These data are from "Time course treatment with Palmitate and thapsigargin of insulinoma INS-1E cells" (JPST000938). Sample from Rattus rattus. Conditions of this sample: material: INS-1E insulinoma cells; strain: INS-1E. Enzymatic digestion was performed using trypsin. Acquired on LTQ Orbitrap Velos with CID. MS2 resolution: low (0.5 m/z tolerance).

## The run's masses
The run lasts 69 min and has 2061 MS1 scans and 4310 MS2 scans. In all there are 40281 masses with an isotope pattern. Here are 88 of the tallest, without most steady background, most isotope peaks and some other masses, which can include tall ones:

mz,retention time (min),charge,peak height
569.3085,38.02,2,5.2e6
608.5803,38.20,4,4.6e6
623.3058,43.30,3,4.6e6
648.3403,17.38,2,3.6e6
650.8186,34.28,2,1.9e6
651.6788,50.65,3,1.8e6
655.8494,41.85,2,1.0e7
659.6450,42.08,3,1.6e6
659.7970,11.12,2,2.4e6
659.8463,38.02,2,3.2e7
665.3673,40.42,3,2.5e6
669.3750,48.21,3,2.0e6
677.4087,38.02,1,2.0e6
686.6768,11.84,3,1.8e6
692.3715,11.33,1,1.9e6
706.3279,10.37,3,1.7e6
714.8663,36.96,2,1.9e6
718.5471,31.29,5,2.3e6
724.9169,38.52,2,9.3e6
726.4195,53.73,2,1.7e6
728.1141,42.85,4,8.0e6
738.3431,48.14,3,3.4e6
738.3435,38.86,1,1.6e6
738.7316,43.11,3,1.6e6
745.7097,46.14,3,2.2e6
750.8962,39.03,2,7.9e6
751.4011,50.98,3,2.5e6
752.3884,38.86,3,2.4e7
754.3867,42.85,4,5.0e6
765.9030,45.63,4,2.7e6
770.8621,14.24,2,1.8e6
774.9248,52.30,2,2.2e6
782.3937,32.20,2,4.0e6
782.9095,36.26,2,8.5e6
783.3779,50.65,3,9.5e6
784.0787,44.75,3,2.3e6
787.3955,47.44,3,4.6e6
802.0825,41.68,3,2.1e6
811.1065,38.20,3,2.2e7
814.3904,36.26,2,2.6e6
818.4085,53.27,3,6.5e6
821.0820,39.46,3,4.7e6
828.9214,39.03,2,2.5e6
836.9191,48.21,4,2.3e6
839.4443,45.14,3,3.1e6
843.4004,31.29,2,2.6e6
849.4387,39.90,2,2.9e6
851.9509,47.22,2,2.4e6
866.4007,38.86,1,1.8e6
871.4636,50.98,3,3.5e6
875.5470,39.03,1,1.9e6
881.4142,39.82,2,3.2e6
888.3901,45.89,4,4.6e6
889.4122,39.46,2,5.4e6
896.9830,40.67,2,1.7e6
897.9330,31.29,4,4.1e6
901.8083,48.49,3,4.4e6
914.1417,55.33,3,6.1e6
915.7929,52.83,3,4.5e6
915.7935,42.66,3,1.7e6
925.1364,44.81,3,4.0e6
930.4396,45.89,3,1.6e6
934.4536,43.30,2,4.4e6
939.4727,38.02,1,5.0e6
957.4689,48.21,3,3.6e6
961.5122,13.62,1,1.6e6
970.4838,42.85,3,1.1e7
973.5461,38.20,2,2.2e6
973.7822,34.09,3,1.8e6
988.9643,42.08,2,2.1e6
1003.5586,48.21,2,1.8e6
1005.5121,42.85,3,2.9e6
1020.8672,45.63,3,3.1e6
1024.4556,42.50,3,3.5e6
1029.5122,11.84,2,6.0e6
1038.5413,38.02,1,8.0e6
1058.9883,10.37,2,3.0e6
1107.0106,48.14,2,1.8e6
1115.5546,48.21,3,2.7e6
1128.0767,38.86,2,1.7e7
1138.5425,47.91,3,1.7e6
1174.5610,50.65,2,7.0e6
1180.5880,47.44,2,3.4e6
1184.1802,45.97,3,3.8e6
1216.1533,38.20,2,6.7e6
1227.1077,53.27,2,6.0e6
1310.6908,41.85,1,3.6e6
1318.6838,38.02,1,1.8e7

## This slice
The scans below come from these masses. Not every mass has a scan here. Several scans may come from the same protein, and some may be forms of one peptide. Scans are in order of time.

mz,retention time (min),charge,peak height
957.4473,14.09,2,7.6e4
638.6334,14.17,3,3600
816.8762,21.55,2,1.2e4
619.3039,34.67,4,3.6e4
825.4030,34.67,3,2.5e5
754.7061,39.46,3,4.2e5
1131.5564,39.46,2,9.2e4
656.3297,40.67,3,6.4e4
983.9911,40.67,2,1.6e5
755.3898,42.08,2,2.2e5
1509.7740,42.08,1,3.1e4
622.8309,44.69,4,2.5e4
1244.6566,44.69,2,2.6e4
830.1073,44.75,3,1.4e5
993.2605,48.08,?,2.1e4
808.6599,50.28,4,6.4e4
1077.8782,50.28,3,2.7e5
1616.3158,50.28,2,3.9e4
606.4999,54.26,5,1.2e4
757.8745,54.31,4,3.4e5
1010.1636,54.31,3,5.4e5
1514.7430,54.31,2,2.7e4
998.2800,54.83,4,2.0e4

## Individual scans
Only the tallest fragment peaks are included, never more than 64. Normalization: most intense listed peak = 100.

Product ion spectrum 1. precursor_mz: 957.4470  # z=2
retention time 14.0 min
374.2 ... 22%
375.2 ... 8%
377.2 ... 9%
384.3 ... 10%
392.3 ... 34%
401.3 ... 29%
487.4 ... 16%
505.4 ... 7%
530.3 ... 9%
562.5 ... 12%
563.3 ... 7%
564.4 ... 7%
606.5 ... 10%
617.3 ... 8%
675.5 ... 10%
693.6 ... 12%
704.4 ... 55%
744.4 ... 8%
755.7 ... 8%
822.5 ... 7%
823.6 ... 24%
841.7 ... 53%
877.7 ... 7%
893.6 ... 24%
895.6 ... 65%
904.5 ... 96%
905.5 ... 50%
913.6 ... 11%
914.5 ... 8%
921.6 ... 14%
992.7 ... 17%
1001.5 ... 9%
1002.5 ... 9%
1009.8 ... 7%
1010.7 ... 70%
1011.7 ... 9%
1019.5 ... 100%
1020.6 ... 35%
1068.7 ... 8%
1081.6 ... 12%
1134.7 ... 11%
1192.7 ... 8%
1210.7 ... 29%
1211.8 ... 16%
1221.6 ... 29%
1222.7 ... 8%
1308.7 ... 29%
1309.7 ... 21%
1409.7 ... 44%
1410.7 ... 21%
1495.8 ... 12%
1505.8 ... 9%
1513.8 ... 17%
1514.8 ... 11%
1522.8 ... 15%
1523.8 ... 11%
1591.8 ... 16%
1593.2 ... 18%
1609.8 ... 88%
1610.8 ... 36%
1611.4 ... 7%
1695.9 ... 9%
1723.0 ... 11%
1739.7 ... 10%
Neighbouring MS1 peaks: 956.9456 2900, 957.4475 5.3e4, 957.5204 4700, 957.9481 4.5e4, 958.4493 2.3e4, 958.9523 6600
Peak annotations: 401.3 y3 +PER, 530.3 y4 +E, 617.3 y5 +S, 704.4 y6 +S, 904.5 y8 +AE, 1019.5 y9 +D, 1134.7 y10 +D, 1221.6 y11 +S, 1308.7 y12 +S, 1409.7 y13 +T, 1522.8 y14 +L, 392.3 b1 +[+304.2054]-S, 505.4 b2 +L, 606.5 b3 +T, 693.6 b4 +S, 895.6 b6 +SD, 1010.7 b7 +D, 1081.6 b8 +A, 1210.7 b9 +E, 1513.8 b12 +SSE, 1739.7 b14 +PE, 384.3 y3-NH3, 1001.5 y9-H2O, 1002.5 y9-NH3, 1505.8 y14-NH3, 487.4 b2-H2O, 675.5 b4-H2O, 877.7 b6-H2O, 992.7 b7-H2O, 1192.7 b9-H2O, 1495.8 b12-H2O, 905.5 y8+i, 1011.7 b7+i, 1020.6 y9+i, 1211.8 b9+i, 1222.7 y11+i, 1309.7 y12+i, 1410.7 y13+i, 1514.8 b12+i, 1523.8 y14+i
What it could be:
1) [+304.2054]-SLTSSDDAESSEPER (prob. 99%)

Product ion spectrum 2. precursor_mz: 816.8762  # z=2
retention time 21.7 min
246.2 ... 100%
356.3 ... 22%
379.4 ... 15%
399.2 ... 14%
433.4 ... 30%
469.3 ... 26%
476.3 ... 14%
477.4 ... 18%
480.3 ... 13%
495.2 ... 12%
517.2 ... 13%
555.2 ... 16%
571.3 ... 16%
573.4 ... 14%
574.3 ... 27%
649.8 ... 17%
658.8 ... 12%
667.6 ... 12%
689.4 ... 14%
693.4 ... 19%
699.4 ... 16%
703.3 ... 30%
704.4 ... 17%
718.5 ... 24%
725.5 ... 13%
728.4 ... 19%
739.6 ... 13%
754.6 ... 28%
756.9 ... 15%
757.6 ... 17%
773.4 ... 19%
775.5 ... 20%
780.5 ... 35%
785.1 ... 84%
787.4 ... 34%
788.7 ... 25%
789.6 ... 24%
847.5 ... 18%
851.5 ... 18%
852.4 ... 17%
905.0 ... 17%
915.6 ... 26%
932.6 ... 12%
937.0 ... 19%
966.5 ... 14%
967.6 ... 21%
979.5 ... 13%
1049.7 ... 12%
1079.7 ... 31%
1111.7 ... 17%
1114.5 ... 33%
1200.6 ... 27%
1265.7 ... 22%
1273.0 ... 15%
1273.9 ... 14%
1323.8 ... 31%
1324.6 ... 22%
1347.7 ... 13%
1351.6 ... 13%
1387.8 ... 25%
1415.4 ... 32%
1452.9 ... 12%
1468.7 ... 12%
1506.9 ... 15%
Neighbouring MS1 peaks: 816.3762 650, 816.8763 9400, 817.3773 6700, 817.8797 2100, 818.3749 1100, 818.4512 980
Peak annotations: 246.2 y2 +AR, 476.3 y4 +DD, 915.6 y7 +EM[+15.9949]Y, 1200.6 y10 +GLD, 433.4 b1 +[+304.2054]-Q, 718.5 b4 +GLD, 847.5 b5 +E, 1387.8 b9
What it could be:
1) [+304.2054]-QGLDEM[+15.9949]YDDAR (prob. 99%)

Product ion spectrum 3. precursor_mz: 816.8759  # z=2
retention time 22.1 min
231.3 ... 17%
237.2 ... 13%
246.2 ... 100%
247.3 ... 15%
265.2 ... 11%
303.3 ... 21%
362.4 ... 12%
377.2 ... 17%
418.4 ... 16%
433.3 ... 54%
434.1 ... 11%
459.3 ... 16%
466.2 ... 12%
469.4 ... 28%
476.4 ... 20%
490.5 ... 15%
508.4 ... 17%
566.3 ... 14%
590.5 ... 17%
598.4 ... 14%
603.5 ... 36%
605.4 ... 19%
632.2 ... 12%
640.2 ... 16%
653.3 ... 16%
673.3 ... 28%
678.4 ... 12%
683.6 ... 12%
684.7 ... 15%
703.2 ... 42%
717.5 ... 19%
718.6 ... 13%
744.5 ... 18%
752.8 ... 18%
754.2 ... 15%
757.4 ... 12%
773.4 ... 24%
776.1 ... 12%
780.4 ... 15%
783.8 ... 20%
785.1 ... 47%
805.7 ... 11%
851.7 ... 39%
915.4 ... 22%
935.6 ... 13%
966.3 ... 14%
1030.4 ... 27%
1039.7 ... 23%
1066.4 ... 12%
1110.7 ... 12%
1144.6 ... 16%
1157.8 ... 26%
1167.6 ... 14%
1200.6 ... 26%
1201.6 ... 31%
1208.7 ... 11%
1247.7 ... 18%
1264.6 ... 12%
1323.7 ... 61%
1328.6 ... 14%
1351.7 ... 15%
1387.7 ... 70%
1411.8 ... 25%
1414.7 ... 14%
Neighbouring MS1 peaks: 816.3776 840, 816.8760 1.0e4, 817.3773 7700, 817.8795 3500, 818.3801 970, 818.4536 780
The same precursor as scan 2 and at about the same time. Recurring here: that scan's b1, b9, y2, y4, y7 and y10.
Peak annotations: 246.2 y2 +AR, 476.4 y4 +DD, 915.4 y7 +EM[+15.9949]Y, 1030.4 y8 +D, 1200.6 y10 +GL, 433.3 b1 +[+304.2054]-Q, 490.5 b2 +G, 603.5 b3 +L, 1157.8 b7, 1387.7 b9 +DD, 459.3 y4-NH3
What it could be:
1) [+304.2054]-QGLDEM[+15.9949]YDDAR (prob. 98%)

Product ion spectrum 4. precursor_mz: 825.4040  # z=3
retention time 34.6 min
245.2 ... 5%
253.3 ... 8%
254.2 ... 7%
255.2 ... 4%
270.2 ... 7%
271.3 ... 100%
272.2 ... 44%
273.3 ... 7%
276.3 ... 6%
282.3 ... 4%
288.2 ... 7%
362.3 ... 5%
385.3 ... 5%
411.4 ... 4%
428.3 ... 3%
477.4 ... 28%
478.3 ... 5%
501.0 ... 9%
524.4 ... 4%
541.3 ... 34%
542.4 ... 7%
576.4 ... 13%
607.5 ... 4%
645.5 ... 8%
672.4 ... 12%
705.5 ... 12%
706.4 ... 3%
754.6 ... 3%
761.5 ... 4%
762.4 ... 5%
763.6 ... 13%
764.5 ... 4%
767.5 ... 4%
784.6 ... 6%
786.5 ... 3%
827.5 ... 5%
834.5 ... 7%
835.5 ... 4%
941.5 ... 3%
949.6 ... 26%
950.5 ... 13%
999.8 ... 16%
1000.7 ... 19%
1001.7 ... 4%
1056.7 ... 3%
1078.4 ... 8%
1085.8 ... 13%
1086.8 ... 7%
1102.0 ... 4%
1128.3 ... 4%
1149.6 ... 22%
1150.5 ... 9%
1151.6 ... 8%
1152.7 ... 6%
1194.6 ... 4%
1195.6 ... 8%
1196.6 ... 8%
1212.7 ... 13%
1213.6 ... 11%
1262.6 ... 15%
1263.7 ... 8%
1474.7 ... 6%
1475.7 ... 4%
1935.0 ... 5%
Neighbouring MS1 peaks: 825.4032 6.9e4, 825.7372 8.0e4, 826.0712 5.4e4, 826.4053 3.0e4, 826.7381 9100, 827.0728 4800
Peak annotations: 272.2 y2 +PR, 428.3 y3 +R, 541.3 y4 +I, 271.3 y4²⁺, 784.6 y6 +QD, 1000.7 y8 +SE, 501.0 y8²⁺, 1212.7 y10 +PD, 763.6 y13²⁺ +EAI, 999.8 y17²⁺, 362.3 b1 +[+304.2054]-G, 477.4 b2 +D, 576.4 b3 +V, 705.5 b4 +E, 834.5 b5 +E, 949.6 b6 +D, 1149.6 b8 +EA, 1262.6 b9 +I, 1474.7 b11 +PD, 1102.0 b17²⁺, 411.4 y3-NH3, 524.4 y4-NH3, 767.5 y6-NH3, 1194.6 y10-H2O, 1195.6 y10-NH3, 754.6 y13-H2O²⁺, 478.3 b2+i, 542.4 y4+i, 706.4 b4+i, 835.5 b5+i, 950.5 b6+i, 1001.7 y8+i, 1213.6 y10+i, 1263.7 b9+i, 1475.7 b11+i
What it could be:
1) [+304.2054]-GDVEEDEAIPDSEQDIRPR (prob. 99%)

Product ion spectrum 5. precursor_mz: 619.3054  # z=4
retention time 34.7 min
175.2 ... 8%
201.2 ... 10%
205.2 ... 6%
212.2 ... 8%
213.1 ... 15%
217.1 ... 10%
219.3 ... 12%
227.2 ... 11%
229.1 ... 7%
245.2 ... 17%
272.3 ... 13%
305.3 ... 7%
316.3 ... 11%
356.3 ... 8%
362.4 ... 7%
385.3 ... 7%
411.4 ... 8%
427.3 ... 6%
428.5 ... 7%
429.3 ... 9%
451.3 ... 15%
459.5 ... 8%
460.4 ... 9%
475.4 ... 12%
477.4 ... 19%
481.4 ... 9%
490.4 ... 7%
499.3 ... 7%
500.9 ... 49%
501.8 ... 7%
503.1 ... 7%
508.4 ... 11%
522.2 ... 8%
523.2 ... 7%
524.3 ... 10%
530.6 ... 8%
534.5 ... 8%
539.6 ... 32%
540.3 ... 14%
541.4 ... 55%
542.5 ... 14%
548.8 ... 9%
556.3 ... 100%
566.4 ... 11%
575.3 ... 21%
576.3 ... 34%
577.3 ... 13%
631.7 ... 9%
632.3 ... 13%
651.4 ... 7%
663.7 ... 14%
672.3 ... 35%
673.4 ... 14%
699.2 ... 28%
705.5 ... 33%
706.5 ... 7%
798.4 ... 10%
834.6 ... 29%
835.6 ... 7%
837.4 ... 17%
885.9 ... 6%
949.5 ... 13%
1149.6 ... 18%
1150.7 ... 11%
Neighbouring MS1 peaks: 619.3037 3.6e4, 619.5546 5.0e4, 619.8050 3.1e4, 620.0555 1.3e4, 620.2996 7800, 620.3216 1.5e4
The same neutral mass as scan 4, in a different charge state and at about the same time. Recurring here: that scan's b4, b5, b6, b8, y2, y3, y4 and y8²⁺.
Peak annotations: 175.2 y1 +R, 272.3 y2 +P, 428.5 y3 +R, 541.4 y4 +I, 500.9 y8²⁺, 663.7 y11²⁺ +IPD, 362.4 b1 +[+304.2054]-G, 477.4 b2 +D, 576.3 b3 +V, 705.5 b4 +E, 834.6 b5 +E, 949.5 b6 +D, 1149.6 b8 +EA, 411.4 y3-NH3, 542.5 y4+i, 577.3 b3+i, 706.5 b4+i, 835.6 b5+i
What it could be:
1) [+304.2054]-GDVEEDEAIPDSEQDIRPR (prob. 99%)

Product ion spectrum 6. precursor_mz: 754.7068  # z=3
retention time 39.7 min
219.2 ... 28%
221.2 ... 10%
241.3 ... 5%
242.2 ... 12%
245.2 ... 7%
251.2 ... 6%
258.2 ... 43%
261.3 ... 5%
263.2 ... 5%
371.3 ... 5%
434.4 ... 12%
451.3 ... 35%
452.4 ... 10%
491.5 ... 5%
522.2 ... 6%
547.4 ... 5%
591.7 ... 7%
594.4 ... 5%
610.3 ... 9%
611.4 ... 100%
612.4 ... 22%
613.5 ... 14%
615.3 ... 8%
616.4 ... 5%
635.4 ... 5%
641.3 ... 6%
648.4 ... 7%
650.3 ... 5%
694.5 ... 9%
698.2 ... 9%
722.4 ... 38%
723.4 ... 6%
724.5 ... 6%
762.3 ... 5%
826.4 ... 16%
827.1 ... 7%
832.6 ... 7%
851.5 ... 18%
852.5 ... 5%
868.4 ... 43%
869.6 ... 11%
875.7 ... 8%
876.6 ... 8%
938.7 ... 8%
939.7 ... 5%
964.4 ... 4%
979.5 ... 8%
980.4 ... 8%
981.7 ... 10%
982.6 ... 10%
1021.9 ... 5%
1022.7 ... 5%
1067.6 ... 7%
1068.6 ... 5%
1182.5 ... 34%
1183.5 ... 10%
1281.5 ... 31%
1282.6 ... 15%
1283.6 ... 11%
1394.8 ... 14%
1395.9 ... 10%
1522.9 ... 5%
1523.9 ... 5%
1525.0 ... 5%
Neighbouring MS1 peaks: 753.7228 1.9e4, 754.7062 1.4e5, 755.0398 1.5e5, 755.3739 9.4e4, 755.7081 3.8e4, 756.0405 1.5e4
Peak annotations: 451.3 y1 +K[+304.2054], 611.4 y2 +C[+57.0215], 868.4 y4 +QE, 981.7 y5 +L, 491.5 y5²⁺, 547.4 b2 +[+304.2054]-EL, 694.5 b3 +M[+15.9949], 938.7 b5 +DE, 1067.6 b6 +E, 1182.5 b7 +D, 591.7 b7²⁺, 1281.5 b8 +V, 641.3 b8²⁺, 1394.8 b9 +L, 698.2 b9²⁺, 1522.9 b10 +Q, 826.4 b11²⁺ +E, 594.4 y2-NH3, 722.4 y3-H2O, 851.5 y4-NH3, 434.4 b1 or y1-NH3, 452.4 y1+i, 612.4 y2+i, 852.5 y4-NH3+i, 869.6 y4+i, 939.7 b5+i, 1068.6 b6+i, 1183.5 b7+i, 1282.6 b8+i, 1395.9 b9+i, 1523.9 b10+i
What it could be:
1) [+304.2054]-ELM[+15.9949]DEEDVLQEC[+57.0215]K[+304.2054] (prob. 99%)

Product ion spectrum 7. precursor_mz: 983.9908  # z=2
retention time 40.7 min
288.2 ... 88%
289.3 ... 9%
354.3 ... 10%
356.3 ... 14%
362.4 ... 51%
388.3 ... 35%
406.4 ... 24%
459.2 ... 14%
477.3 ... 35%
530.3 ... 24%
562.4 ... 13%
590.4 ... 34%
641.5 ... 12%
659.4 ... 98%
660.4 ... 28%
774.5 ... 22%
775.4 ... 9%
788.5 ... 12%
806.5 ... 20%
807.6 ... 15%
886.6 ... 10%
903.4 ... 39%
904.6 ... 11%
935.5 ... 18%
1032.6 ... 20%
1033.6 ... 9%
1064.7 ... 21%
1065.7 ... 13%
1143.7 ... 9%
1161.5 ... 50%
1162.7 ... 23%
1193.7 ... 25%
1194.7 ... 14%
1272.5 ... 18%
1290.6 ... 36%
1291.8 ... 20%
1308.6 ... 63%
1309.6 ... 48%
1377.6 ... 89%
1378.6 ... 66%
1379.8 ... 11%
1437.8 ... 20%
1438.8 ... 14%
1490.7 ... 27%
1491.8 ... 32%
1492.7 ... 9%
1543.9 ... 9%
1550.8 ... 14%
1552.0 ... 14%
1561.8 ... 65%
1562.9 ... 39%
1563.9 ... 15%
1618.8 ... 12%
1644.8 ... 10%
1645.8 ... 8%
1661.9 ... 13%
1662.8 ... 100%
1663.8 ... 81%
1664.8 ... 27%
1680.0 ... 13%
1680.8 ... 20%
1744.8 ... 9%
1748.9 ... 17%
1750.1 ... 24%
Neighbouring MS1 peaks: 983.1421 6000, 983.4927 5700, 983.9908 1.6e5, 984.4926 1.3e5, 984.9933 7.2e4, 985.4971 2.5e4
Peak annotations: 288.2 y2 +LR, 530.3 y4 +LE, 659.4 y5 +E, 774.5 y6 +D, 903.4 y7 +E, 1032.6 y8 +E, 1161.5 y9 +E, 1290.6 y10 +E, 1377.6 y11 +S, 1490.7 y12 +L, 1561.8 y13 +A, 406.4 b1 +[+304.2054]-T, 477.3 b2 +A, 590.4 b3 +L, 806.5 b5 +SE, 935.5 b6 +E, 1193.7 b8 +EE, 1308.6 b9 +D, 1437.8 b10 +E, 1550.8 b11 +L, 1272.5 y10-H2O, 459.2 b2-H2O, 788.5 b5-H2O, 562.4 a3, 660.4 y5+i, 775.4 y6+i, 904.6 y7+i, 1033.6 y8+i, 1162.7 y9+i, 1194.7 b8+i, 1291.8 y10+i, 1309.6 b9+i, 1378.6 y11+i, 1438.8 b10+i, 1491.8 y12+i, 1552.0 b11+i, 1562.9 y13+i
What it could be:
1) [+304.2054]-TALSEEEEDELELR (prob. 99%)

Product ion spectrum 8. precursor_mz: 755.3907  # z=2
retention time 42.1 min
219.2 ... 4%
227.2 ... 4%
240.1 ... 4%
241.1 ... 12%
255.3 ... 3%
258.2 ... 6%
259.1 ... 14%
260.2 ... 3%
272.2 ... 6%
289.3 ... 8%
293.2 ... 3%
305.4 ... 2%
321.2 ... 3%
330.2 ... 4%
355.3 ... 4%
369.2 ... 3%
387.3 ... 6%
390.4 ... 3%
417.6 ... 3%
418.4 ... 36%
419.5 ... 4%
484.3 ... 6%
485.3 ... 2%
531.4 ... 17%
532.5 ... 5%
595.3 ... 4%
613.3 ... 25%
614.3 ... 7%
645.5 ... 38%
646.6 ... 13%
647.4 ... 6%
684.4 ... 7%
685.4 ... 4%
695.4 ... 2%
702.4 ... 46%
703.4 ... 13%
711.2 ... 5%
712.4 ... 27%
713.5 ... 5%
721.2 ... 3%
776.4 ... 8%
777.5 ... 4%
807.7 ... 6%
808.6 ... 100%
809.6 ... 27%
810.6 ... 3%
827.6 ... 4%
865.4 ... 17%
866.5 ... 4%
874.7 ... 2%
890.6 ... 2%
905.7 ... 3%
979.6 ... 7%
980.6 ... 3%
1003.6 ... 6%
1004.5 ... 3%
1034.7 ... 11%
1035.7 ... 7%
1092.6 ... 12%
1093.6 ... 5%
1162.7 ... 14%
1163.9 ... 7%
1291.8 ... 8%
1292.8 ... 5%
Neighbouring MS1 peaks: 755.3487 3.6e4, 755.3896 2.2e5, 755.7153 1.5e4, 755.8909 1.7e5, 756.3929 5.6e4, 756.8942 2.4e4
Peak annotations: 219.2 y2 +EA, 702.4 y6, 865.4 y7 +Y, 979.6 y8 +N, 1092.6 y9 +L, 418.4 b1 +[+304.2054]-I, 531.4 b2 +L, 645.5 b3 +N, 808.6 b4 +Y, 905.7 b5 +P, 1034.7 b6 +E, 1162.7 b7 +Q, 1291.8 b8 +E, 330.2 y3-H2O, 684.4 y6-H2O, 390.4 a1, 419.5 b1+i, 532.5 b2+i, 646.6 b3+i, 703.4 y6+i, 809.6 b4+i, 866.5 y7+i, 980.6 y8+i, 1035.7 b6+i, 1093.6 y9+i, 1163.9 b7+i, 1292.8 b8+i
What it could be:
1) [+304.2054]-ILNYPEQEEA (prob. 99%)

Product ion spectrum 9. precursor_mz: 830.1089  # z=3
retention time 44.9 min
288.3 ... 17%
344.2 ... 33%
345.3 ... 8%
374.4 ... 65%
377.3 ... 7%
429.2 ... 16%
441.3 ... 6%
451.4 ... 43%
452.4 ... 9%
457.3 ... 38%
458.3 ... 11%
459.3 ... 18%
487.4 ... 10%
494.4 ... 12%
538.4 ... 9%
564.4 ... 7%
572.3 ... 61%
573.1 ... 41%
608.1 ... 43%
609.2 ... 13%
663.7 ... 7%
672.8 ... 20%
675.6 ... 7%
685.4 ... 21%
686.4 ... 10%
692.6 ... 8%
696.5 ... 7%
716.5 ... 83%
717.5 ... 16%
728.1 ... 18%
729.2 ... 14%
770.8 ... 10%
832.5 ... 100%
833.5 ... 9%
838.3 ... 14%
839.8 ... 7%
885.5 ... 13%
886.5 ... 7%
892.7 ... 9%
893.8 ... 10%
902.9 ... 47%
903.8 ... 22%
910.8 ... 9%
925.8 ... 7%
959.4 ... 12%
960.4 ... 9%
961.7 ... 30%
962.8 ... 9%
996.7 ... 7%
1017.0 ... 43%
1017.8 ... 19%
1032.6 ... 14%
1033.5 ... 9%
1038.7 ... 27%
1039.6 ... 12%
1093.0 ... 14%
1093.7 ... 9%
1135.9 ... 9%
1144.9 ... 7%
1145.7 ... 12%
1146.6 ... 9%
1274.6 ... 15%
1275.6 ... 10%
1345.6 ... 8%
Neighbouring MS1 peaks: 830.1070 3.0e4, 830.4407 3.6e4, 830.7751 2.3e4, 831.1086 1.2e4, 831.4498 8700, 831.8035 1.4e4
Peak annotations: 451.4 y1 +K[+304.2054], 608.1 y5²⁺, 838.3 y9²⁺, 902.9 y10²⁺ +E, 959.4 y11²⁺ +I, 1017.0 y12²⁺ +D, 344.2 b3 +[+42.0106]-ADD, 457.3 b4 +I, 572.3 b5 +D, 685.4 b6 +I, 885.5 b8 +EA, 1032.6 b9 +M[+15.9949], 1145.7 b10 +L, 1274.6 b11 +E, 1345.6 b12 +A, 564.4 b10-H2O²⁺, 429.2 a4, 452.4 y1+i, 458.3 b4+i, 686.4 b6+i, 886.5 b8+i, 1033.5 b9+i, 1146.6 b10+i, 1275.6 b11+i
What it could be:
1) [+42.0106]-ADDIDIEAM[+15.9949]LEAPYK[+304.2054]K[+304.2054] (prob. 99%)

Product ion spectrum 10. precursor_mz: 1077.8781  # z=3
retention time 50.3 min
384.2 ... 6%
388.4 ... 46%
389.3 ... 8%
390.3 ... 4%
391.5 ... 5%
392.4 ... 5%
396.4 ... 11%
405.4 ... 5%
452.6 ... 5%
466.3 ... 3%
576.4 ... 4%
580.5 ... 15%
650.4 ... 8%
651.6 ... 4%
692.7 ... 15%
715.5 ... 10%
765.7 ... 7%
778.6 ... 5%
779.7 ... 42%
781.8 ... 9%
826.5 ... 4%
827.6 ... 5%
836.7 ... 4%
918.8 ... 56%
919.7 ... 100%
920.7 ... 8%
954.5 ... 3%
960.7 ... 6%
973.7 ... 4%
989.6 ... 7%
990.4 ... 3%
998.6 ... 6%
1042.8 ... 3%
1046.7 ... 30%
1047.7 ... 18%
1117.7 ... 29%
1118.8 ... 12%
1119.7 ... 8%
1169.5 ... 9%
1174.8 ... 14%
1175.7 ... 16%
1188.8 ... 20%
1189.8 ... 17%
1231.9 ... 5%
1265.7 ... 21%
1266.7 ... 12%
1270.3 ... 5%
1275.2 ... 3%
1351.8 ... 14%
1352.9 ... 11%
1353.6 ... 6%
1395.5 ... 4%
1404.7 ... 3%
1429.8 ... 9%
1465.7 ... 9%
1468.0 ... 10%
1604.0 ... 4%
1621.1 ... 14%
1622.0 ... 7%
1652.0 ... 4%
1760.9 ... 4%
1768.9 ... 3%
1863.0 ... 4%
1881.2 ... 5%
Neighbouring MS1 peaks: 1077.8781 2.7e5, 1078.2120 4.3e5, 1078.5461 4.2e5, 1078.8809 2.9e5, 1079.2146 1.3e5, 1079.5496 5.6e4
Peak annotations: 466.3 y3 +QYR, 692.7 y5 +LL, 918.8 y7 +PE, 1117.7 y9 +AQ, 1188.8 y10 +A, 1351.8 y11 +Y, 452.6 b1 +[+304.2054]-M[+15.9949], 650.4 b3 +VV, 779.7 b4 +E, 1174.8 b8, 1404.7 b10 +DD, 1621.1 b12 +SE, 1881.2 b14 +FL, 1863.0 b14-H2O, 1046.7 y8 or b7, 651.6 b3+i, 1118.8 y9+i, 1189.8 y10+i, 1352.9 y11+i, 1622.0 b12+i
What it could be:
1) [+304.2054]-M[+15.9949]VVEPGLQDDSEFLYAAQPELLQYR (prob. 99%)

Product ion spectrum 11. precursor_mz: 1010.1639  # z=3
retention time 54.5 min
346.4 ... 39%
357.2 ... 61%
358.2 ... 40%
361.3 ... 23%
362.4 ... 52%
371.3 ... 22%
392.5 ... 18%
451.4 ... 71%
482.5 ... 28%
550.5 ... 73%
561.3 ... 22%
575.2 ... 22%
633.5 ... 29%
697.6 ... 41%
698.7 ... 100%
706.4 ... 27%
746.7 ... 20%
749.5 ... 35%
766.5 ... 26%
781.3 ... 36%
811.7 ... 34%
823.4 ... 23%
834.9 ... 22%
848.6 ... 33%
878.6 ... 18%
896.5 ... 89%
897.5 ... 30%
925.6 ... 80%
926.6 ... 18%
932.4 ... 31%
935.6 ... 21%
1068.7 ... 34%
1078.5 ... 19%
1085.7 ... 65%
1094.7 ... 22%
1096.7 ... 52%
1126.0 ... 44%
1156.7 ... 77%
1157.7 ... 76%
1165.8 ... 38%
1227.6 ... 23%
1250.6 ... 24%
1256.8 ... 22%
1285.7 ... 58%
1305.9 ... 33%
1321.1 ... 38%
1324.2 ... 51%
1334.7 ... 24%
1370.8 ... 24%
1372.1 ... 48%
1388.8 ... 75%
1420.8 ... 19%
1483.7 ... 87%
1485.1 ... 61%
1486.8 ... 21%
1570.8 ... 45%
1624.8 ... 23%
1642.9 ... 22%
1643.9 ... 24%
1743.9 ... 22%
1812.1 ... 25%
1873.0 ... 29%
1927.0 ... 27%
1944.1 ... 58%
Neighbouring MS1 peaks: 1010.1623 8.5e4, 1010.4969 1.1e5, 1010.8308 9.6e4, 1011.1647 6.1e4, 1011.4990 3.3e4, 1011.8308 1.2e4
Peak annotations: 451.4 y1 +K[+304.2054], 550.5 y2 +V, 697.6 y3 +M[+15.9949], 925.6 y5 +DI, 1085.7 y6 +C[+57.0215], 1156.7 y7 +A, 1285.7 y8 +E, 392.5 b1 +[+304.2054]-S, 749.5 b4 +IED, 896.5 b5 +F, 1096.7 b7 +LS, 1256.8 b8 +C[+57.0215], 1642.9 b12, 1743.9 b13 +T, 1873.0 b14 +E, 1944.1 b15 +A, 1624.8 b12-H2O, 897.5 b5+i, 926.6 y5+i, 1643.9 b12+i
What it could be:
1) [+304.2054]-SIEDFLSC[+57.0215]LDSATEAC[+57.0215]DIM[+15.9949]VK[+304.2054] (prob. 99%)

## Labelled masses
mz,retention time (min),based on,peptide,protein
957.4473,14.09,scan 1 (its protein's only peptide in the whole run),[+304.2054]-SLTSSDDAESSEPER,Bod1l1 (rests on one peptide)
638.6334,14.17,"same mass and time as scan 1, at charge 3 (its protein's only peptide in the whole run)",[+304.2054]-SLTSSDDAESSEPER,Bod1l1 (rests on one peptide)
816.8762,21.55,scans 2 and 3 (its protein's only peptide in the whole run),[+304.2054]-QGLDEM[+15.9949]YDDAR,Rufy2 (rests on one peptide)
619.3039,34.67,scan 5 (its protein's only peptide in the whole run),[+304.2054]-GDVEEDEAIPDSEQDIRPR,Tnpo1 (rests on one peptide)
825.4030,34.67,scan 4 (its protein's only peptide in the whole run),[+304.2054]-GDVEEDEAIPDSEQDIRPR,Tnpo1 (rests on one peptide)
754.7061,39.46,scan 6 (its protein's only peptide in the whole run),[+304.2054]-ELM[+15.9949]DEEDVLQEC[+57.0215]K[+304.2054],Ppp6r3 (rests on one peptide)
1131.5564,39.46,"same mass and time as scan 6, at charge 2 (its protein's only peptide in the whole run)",[+304.2054]-ELM[+15.9949]DEEDVLQEC[+57.0215]K[+304.2054],Ppp6r3 (rests on one peptide)
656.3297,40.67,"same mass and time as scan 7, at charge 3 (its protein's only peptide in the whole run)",[+304.2054]-TALSEEEEDELELR,Mdn1 (rests on one peptide)
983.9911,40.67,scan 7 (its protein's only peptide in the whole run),[+304.2054]-TALSEEEEDELELR,Mdn1 (rests on one peptide)
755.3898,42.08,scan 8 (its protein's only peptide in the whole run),[+304.2054]-ILNYPEQEEA,Marchf5 (rests on one peptide)
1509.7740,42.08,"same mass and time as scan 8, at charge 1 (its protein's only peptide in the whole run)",[+304.2054]-ILNYPEQEEA,Marchf5 (rests on one peptide)
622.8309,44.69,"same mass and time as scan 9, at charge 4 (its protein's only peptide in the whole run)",[+42.0106]-ADDIDIEAM[+15.9949]LEAPYK[+304.2054]K[+304.2054],Rbm39 (rests on one peptide)
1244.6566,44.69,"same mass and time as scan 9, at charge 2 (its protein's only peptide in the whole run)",[+42.0106]-ADDIDIEAM[+15.9949]LEAPYK[+304.2054]K[+304.2054],Rbm39 (rests on one peptide)
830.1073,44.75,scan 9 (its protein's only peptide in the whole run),[+42.0106]-ADDIDIEAM[+15.9949]LEAPYK[+304.2054]K[+304.2054],Rbm39 (rests on one peptide)
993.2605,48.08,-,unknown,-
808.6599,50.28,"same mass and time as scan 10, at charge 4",[+304.2054]-M[+15.9949]VVEPGLQDDSEFLYAAQPELLQYR,Nbas
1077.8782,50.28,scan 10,[+304.2054]-M[+15.9949]VVEPGLQDDSEFLYAAQPELLQYR,Nbas
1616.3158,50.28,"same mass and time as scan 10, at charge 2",[+304.2054]-M[+15.9949]VVEPGLQDDSEFLYAAQPELLQYR,Nbas
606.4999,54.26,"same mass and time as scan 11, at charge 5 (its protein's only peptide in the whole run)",[+304.2054]-SIEDFLSC[+57.0215]LDSATEAC[+57.0215]DIM[+15.9949]VK[+304.2054],Ufl1 (rests on one peptide)
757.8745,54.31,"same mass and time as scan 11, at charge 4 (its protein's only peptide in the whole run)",[+304.2054]-SIEDFLSC[+57.0215]LDSATEAC[+57.0215]DIM[+15.9949]VK[+304.2054],Ufl1 (rests on one peptide)
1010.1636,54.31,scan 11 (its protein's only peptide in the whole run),[+304.2054]-SIEDFLSC[+57.0215]LDSATEAC[+57.0215]DIM[+15.9949]VK[+304.2054],Ufl1 (rests on one peptide)
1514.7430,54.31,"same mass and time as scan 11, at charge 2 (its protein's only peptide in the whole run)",[+304.2054]-SIEDFLSC[+57.0215]LDSATEAC[+57.0215]DIM[+15.9949]VK[+304.2054],Ufl1 (rests on one peptide)
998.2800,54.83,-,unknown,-